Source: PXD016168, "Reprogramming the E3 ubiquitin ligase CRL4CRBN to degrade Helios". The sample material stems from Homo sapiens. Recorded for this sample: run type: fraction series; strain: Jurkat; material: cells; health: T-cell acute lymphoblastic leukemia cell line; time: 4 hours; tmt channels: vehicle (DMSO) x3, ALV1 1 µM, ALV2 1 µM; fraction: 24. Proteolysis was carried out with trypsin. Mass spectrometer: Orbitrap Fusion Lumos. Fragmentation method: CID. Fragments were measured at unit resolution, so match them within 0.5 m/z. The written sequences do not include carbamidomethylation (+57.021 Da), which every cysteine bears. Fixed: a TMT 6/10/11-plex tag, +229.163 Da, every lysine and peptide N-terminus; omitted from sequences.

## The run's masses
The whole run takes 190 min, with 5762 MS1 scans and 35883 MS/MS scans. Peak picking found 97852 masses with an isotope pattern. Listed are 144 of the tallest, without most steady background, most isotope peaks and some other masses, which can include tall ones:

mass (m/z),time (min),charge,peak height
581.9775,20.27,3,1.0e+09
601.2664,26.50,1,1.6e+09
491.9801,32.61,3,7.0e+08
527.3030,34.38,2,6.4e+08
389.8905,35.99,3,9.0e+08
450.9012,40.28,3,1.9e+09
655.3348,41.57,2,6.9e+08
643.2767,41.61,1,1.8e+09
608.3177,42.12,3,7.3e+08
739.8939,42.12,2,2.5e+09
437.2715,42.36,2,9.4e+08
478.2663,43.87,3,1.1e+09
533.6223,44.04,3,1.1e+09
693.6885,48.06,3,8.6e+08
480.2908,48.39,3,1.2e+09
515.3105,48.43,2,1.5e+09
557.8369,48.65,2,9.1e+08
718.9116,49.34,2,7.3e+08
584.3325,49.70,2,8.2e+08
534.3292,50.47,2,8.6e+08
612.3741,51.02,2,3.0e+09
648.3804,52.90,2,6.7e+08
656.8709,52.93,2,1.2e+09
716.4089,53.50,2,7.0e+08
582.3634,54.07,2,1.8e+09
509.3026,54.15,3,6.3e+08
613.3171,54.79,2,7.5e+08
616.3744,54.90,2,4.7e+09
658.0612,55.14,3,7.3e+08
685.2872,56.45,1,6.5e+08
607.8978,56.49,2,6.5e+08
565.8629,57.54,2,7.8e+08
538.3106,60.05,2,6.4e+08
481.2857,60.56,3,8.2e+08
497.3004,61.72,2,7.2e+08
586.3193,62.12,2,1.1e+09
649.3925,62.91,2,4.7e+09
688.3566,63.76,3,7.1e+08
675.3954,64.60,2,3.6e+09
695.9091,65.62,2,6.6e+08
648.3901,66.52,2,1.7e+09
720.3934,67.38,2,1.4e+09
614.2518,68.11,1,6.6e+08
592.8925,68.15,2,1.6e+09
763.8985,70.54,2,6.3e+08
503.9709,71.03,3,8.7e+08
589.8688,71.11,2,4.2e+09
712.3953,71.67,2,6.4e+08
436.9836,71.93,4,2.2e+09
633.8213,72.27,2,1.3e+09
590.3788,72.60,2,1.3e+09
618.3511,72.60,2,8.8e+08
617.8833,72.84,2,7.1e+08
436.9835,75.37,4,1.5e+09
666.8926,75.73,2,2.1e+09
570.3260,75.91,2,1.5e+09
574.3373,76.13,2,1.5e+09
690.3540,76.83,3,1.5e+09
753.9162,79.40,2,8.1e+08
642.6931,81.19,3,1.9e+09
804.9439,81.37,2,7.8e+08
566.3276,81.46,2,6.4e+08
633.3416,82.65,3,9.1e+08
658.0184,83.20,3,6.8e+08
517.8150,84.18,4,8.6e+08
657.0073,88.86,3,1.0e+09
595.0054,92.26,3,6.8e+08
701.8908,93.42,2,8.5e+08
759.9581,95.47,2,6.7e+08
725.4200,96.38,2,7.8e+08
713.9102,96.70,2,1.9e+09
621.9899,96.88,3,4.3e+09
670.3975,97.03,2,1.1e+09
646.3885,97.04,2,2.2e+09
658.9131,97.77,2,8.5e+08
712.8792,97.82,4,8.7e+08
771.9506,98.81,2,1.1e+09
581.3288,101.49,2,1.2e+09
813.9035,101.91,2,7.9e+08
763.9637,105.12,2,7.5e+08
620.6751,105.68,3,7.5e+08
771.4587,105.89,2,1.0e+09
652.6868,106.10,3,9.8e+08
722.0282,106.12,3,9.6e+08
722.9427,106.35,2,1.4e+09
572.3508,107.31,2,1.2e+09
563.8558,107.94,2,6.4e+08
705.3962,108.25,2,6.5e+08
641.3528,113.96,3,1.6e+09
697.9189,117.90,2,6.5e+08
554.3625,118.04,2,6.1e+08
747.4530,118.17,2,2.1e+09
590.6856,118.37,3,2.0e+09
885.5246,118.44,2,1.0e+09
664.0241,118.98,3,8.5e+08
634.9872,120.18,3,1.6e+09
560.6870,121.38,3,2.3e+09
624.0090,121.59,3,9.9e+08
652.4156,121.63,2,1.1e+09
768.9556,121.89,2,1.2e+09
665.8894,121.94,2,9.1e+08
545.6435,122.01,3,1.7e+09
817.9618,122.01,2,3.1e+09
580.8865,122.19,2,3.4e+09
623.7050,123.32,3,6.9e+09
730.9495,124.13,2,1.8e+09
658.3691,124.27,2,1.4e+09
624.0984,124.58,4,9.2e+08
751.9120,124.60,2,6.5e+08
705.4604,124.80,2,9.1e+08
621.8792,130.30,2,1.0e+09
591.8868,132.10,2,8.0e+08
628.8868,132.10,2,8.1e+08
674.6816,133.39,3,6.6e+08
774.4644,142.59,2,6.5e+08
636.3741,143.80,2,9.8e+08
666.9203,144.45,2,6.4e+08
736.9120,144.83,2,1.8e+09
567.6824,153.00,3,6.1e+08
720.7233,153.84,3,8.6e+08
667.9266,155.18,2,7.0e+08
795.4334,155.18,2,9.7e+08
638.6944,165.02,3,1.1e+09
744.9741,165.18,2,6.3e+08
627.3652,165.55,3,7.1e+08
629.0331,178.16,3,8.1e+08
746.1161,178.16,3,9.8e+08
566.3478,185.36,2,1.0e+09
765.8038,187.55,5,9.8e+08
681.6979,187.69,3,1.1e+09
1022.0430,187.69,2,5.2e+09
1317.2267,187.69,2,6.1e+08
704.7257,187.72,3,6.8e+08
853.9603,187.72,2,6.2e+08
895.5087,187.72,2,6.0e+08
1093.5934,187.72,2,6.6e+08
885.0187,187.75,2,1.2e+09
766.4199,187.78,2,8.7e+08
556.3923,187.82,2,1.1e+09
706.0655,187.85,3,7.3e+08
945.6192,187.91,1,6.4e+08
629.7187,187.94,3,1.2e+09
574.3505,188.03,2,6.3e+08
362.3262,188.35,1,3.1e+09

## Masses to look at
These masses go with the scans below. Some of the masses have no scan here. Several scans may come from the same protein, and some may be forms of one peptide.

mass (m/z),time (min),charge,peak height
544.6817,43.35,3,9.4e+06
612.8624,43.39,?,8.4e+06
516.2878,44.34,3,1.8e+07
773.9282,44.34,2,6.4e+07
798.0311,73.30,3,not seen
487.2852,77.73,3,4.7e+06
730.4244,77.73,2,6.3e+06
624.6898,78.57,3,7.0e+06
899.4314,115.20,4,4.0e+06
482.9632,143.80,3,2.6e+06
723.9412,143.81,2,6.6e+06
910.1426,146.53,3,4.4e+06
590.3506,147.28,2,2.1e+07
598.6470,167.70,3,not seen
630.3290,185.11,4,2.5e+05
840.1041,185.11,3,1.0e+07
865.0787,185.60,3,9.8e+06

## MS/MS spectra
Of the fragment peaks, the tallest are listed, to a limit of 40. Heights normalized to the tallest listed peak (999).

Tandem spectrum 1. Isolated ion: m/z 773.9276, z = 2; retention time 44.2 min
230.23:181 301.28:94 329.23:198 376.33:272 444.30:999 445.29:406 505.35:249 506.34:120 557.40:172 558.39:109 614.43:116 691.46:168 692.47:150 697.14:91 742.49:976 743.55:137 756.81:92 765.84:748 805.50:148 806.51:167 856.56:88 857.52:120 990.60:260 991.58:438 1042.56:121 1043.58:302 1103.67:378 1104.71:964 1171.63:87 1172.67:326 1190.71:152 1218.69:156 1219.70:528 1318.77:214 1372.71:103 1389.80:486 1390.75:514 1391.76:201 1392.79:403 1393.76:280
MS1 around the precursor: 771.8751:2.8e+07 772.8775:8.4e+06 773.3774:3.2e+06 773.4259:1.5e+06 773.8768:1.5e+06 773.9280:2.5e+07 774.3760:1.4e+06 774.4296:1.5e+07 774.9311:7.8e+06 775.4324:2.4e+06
Leading candidate: VDLGQNGEEK (confidence 99%)
Protein: CapZ-interacting protein (RCSD1, Q6JBY9)
Peak annotations:
376.33: y1+ +K
505.35: y2+ +E
691.46: y4+ +GE
805.50: y5+ +N
990.60: y7+ +GQ
1103.67: y8+ +L
1218.69: y9+ +D
329.23: b1+ +V
444.30: b2+ +D
557.40: b3+ +L
614.43: b4+ +G
742.49: b5+ +Q
856.56: b6+ +N
1042.56: b8+ +GE
1171.63: b9+ +E
301.28: a1+
765.84: precursor-NH3++
445.29: b2+ isotope
743.55: b5+ isotope

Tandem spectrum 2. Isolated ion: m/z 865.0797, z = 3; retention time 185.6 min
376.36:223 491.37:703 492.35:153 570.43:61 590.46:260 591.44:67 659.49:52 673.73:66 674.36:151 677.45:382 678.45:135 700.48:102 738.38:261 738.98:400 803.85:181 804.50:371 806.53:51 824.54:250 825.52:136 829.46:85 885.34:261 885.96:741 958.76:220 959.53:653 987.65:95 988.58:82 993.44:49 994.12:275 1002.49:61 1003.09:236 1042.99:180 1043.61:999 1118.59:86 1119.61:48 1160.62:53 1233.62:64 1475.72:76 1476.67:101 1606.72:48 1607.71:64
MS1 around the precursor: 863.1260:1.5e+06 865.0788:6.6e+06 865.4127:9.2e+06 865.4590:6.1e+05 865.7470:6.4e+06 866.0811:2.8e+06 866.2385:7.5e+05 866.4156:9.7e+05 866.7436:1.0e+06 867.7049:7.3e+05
Leading candidate: ENNIEECDLEMYFSVDK (confidence 99%)
Protein: E3 ubiquitin-protein ligase Itchy homolog (ITCH, Q96J02)
Peak annotations:
376.36: y1+ +K
491.37: y2+ +D
590.46: y3+ +V
677.45: y4+ +S
824.54: y5+ +F
987.65: y6+ +Y
700.48: b4+
829.46: b5+ +E
1233.62: b8+ +ECD
673.73: b9++ +L
1606.72: b11+ +EM
803.85: b11++
885.34: b12++ +Y
1002.49: b14++ +FS
659.49: y4-H2O+
806.53: y5-H2O+
570.43: b3-NH3+
993.44: b14-H2O++
1042.99: b15-H2O++
738.38: b10++ or y10++
1118.59: b7+ or y7+
492.35: y2+ isotope
591.44: y3+ isotope
678.45: y4+ isotope
825.52: y5+ isotope

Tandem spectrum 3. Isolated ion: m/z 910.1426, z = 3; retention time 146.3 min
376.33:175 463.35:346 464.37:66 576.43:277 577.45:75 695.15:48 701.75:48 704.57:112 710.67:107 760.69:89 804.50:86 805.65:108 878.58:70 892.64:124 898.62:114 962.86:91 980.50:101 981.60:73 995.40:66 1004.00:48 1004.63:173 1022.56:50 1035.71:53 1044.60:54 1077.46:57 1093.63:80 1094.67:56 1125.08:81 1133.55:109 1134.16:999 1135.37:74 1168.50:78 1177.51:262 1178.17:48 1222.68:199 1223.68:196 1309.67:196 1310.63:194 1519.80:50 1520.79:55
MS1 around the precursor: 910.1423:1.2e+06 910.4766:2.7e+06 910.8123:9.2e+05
Leading candidate: PCAGTTYLESPLSSETTQLSK (confidence 99%)
Protein: Small ribosomal subunit protein uS17m (MRPS17, Q9Y2R5)
Peak annotations:
376.33: y1+ +K
463.35: y2+ +S
576.43: y3+ +L
704.57: y4+ +Q
805.65: y5+ +T
1035.71: y7+ +ET
710.67: y11++
980.50: b7+
1093.63: b8+ +L
1222.68: b9+ +E
1309.67: b10+ +S
1519.80: b12+ +PL
760.69: b12++
962.86: b16++
1133.55: b19++ +TQL
1177.51: b20++ +S
1004.00: b17-H2O++
464.37: y2+ isotope
577.45: y3+ isotope
981.60: b7+ isotope
1094.67: b8+ isotope
1310.63: b10+ isotope
1520.79: b12+ isotope

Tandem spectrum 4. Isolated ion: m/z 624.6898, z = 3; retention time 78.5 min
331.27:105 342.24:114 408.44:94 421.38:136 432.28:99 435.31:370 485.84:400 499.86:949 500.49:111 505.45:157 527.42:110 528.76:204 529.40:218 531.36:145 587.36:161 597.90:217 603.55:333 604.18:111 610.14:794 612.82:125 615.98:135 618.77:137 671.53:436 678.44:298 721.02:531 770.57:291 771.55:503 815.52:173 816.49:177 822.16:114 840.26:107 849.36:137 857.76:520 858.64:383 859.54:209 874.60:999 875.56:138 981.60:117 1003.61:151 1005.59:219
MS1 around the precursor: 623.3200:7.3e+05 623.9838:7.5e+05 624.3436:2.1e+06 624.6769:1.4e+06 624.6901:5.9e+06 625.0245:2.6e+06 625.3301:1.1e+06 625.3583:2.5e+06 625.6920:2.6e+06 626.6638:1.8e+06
Leading candidate: TPVRGEEPVFVVTGR (confidence 99%)
Protein: RNA-binding protein MEX3B (MEX3B, Q6ZN04)
Peak annotations:
432.28: y4+
531.36: y5+ +V
678.44: y6+ +F
874.60: y8+ +PV
1003.61: y9+ +E
771.55: y14++
331.27: b1+ +T
527.42: b3+ +PV
342.24: b4++ +R
435.31: b6++ +GE
499.86: b7++ +E
597.90: b9++ +PV
671.53: b10++ +F
721.02: b11++ +V
770.57: b12++ +V
618.77: precursor-H2O+++
875.56: y8+ isotope

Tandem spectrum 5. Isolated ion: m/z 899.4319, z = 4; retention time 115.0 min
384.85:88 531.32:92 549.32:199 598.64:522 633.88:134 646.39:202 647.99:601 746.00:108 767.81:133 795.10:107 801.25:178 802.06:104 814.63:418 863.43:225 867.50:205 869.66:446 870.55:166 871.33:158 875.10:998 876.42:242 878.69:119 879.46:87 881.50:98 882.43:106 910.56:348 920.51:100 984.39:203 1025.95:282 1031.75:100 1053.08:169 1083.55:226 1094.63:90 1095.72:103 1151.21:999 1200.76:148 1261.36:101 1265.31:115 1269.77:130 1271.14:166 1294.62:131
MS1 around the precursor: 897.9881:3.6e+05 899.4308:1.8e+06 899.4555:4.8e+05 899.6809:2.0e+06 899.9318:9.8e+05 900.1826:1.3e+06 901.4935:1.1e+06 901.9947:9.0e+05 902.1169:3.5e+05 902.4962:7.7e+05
Leading candidate: SRPS(ph)EAEEVPVSFDQPPEGSHLPCYNK (confidence 50%) or S(ph)RPSEAEEVPVSFDQPPEGSHLPCYNK (confidence 35%) or anything else (confidence 15%)
Protein: CapZ-interacting protein (RCSD1, Q6JBY9)
Peak annotations (best match):
910.56: y5+
878.69: y13++
1053.08: y16++ +SFD
1151.21: y18++ +PV
767.81: y18+++
1200.76: y19++ +V
1265.31: y20++ +E
1294.62: b9+
647.99: b9++
746.00: b11++ +PV
869.66: y13-H2O++
384.85: b5-H3PO4++
549.32: b8-H3PO4++
598.64: b8++ or b9-H3PO4++
920.51: b14++ or b6-NH3+
984.39: b15++ or b16-H3PO4++
875.10: precursor-H3PO4++++

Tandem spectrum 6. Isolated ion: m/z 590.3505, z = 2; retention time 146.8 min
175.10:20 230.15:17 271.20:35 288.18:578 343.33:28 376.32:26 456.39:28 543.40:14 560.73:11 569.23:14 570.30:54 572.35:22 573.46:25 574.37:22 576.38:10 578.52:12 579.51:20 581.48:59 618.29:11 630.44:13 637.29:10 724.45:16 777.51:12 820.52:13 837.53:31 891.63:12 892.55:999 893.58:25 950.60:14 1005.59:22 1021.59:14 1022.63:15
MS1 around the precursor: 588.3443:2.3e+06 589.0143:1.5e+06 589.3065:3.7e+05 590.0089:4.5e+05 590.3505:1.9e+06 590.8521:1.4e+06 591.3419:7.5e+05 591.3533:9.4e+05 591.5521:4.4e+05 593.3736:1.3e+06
Leading candidate: LLSSFDLR (confidence 99%)
Protein: RNA polymerase II-associated protein 1 (RPAP1, Q9BWH6)
Peak annotations:
288.18: y2+ +LR
837.53: y7+
343.33: b1+ +L
456.39: b2+ +L
543.40: b3+ +S
630.44: b4+ +S
777.51: b5+ +F
892.55: b6+ +D
1005.59: b7+ +L
271.20: y2-NH3+
581.48: precursor-H2O++
893.58: b6+ isotope

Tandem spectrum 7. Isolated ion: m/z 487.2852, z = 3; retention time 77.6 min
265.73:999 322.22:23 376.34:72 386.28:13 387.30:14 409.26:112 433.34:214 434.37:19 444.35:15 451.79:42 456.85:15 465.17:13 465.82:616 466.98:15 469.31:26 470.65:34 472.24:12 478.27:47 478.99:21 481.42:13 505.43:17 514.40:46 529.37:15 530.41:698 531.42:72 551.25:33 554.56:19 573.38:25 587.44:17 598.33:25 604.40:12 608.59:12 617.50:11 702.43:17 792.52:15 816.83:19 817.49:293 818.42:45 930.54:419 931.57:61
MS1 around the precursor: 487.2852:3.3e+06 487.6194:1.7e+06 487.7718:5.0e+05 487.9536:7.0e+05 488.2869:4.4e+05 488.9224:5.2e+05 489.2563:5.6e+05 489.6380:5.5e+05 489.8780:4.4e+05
Leading candidate: ETIEDLPGK (confidence 99%)
Protein: ATP-binding cassette sub-family C member 4 (ABCC4, O15439)
Peak annotations:
376.34: y1+ +K
433.34: y2+ +G
530.41: y3+ +P
265.73: y3++
322.22: y4++ +L
551.25: y8++
573.38: b3+ +ETI
702.43: b4+ +E
817.49: b5+ +D
409.26: b5++
930.54: b6+ +L
465.82: b6++
514.40: b7++ +P
434.37: y2+ isotope
531.42: y3+ isotope
818.42: b5+ isotope
931.57: b6+ isotope

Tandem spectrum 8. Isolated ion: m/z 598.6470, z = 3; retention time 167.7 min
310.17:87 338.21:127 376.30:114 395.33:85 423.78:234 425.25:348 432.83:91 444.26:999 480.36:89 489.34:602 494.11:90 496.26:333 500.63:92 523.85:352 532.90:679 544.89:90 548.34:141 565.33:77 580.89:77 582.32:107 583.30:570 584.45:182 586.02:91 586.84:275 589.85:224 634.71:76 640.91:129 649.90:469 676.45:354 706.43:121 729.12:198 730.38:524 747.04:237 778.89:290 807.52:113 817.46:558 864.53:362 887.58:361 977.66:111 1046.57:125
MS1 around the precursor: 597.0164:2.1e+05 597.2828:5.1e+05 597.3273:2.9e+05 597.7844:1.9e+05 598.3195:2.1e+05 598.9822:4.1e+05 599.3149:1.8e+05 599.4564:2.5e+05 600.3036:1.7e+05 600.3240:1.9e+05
Leading candidate: SELFTGISFSASYR (confidence 99%)
Protein: GDP-fucose protein O-fucosyltransferase 1 (POFUT1, Q9H488)
Peak annotations:
338.21: y2+ +YR
425.25: y3+ +S
496.26: y4+ +A
583.30: y5+ +S
730.38: y6+ +F
817.46: y7+ +S
494.11: y9++ +GI
544.89: y10++ +T
706.43: b4+
807.52: b5+ +T
864.53: b6+ +G
432.83: b6++
977.66: b7+ +I
489.34: b7++
532.90: b8++ +S
649.90: b10++ +FS
729.12: b12++ +AS
565.33: y5-H2O+
480.36: b7-H2O++
1046.57: b8-H2O+
523.85: b8-H2O++
640.91: b10-H2O++
676.45: b11-H2O++
584.45: y5+ isotope

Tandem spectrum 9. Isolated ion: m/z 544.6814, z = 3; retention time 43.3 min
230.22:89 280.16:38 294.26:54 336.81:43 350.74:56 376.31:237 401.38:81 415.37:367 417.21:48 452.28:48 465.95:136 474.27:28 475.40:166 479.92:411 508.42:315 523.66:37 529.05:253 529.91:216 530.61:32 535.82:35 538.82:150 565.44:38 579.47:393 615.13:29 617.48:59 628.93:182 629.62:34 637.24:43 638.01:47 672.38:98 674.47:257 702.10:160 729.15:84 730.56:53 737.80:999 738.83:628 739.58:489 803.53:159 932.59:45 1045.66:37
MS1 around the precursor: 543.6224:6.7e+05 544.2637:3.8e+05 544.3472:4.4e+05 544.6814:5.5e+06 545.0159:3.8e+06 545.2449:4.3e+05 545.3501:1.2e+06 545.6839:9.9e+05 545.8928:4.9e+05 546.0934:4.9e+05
Leading candidate: KLEEGAAVK (confidence 99%)
Protein: CapZ-interacting protein (RCSD1, Q6JBY9)
Peak annotations:
376.31: y1+ +K
475.40: y2+ +V
617.48: y4+ +AA
674.47: y5+ +G
803.53: y6+ +E
932.59: y7+ +E
1045.66: y8+ +L
294.26: b1++ +K
350.74: b2++ +L
415.37: b3++ +E
479.92: b4++ +E
508.42: b5++ +G
579.47: b7++ +AA
628.93: b8++ +V
538.82: precursor-H2O+++

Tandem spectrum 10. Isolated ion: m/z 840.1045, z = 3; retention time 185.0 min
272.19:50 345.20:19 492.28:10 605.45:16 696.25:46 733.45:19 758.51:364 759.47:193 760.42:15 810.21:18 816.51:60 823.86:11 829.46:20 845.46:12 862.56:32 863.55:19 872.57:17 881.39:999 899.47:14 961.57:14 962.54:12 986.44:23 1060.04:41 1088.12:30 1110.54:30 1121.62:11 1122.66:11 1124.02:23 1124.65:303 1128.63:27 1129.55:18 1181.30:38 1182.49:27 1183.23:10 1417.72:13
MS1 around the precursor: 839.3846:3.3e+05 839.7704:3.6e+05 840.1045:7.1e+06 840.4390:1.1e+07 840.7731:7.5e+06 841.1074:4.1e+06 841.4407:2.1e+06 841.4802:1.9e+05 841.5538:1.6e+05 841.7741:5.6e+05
Leading candidate: DFLQEVCLRPSADPIFEPR (confidence 99%)
Protein: Bromodomain adjacent to zinc finger domain protein 2A (BAZ2A, Q9UIF9)
Peak annotations:
272.19: y2+ +PR
758.51: y6+
1128.63: y10+
492.28: b2+ +DF
605.45: b3+ +L
733.45: b4+ +Q
862.56: b5+ +E
961.57: b6+ +V
1121.62: b7+ +C
696.25: b9++ +LR
881.39: b13++
986.44: b15++ +PI
1060.04: b16++ +F
1124.02: b17++ +E
1110.54: y10-H2O+
759.47: y6+ isotope
863.55: b5+ isotope
1129.55: y10+ isotope

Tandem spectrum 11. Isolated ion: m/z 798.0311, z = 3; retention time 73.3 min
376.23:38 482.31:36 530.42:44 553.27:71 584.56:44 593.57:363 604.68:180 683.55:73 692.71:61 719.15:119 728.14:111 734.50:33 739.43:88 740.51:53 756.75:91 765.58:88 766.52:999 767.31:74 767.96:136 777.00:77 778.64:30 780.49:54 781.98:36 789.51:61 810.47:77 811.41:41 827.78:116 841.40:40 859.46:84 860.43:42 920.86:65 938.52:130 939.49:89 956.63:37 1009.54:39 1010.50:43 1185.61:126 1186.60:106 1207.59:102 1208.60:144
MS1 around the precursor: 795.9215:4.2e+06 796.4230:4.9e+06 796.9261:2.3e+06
Leading candidate: AHSSCSPGGDPTAGAAWACFR (confidence 99%)
Protein: Iron-sulfur cluster assembly factor IBA57, mitochondrial (IBA57, Q5T440)
Peak annotations:
482.31: y3+ +CFR
553.27: y4+ +A
739.43: y5+ +W
810.47: y6+ +A
938.52: y8+ +GA
1009.54: y9+ +A
1207.59: y11+ +PT
604.68: y11++
859.46: b6+
1185.61: b10+
593.57: b10++
728.14: b13++ +PTA
756.75: b14++ +G
827.78: b16++ +AA
841.40: b6-H2O+
683.55: b12-H2O++
719.15: y14++ or b13-H2O++
740.51: y5+ isotope
811.41: y6+ isotope
860.43: b6+ isotope
939.49: y8+ isotope
1186.60: b10+ isotope

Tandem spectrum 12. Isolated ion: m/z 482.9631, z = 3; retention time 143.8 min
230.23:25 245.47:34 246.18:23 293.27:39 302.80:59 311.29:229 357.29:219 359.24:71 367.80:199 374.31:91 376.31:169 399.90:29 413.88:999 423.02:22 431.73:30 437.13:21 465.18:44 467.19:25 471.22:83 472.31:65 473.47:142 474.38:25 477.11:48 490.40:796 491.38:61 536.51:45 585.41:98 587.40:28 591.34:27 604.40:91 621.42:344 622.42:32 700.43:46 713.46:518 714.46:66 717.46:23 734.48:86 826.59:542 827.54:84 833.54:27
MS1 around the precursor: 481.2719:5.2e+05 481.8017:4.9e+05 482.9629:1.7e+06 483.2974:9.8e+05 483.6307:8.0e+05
Leading candidate: EILQIMNK (confidence 99%)
Protein: Polyribonucleotide nucleotidyltransferase 1, mitochondrial (PNPT1, Q8TCS8)
Peak annotations:
376.31: y1+ +K
490.40: y2+ +N
621.42: y3+ +M
311.29: y3++
734.48: y4+ +I
367.80: y4++
431.73: y5++ +Q
585.41: b3+ +EIL
713.46: b4+ +Q
357.29: b4++
826.59: b5+ +I
413.88: b5++
604.40: y3-NH3+
717.46: y4-NH3+
491.38: y2+ isotope
622.42: y3+ isotope
714.46: b4+ isotope
827.54: b5+ isotope

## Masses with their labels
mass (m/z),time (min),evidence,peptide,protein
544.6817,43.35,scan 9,KLEEGAAVK,RCSD1
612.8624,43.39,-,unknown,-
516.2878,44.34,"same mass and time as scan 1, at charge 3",VDLGQNGEEK,RCSD1
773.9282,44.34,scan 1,VDLGQNGEEK,RCSD1
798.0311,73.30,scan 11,AHSSCSPGGDPTAGAAWACFR,IBA57
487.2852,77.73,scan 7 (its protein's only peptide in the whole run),ETIEDLPGK,ABCC4 (rests on one peptide)
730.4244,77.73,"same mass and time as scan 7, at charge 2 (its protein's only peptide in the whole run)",ETIEDLPGK,ABCC4 (rests on one peptide)
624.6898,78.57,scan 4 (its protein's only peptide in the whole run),TPVRGEEPVFVVTGR,MEX3B (rests on one peptide)
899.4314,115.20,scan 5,SRPS(ph)EAEEVPVSFDQPPEGSHLPCYNK (site uncertain),RCSD1
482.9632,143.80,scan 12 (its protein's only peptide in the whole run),EILQIMNK,PNPT1 (rests on one peptide)
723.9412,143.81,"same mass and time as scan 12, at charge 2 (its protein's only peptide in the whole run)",EILQIMNK,PNPT1 (rests on one peptide)
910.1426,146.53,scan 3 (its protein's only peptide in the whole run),PCAGTTYLESPLSSETTQLSK,MRPS17 (rests on one peptide)
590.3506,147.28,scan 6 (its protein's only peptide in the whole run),LLSSFDLR,RPAP1 (rests on one peptide)
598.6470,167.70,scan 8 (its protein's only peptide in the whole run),SELFTGISFSASYR,POFUT1 (rests on one peptide)
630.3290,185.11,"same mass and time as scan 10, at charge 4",DFLQEVCLRPSADPIFEPR,BAZ2A
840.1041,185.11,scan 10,DFLQEVCLRPSADPIFEPR,BAZ2A
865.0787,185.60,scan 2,ENNIEECDLEMYFSVDK,ITCH

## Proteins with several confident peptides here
- Scans 1, 5 and 9: 3 peptides of CapZ-interacting protein (RCSD1, Q6JBY9). These scans cover residues 58-67, 132-158 and 338-346 of its 416 residues.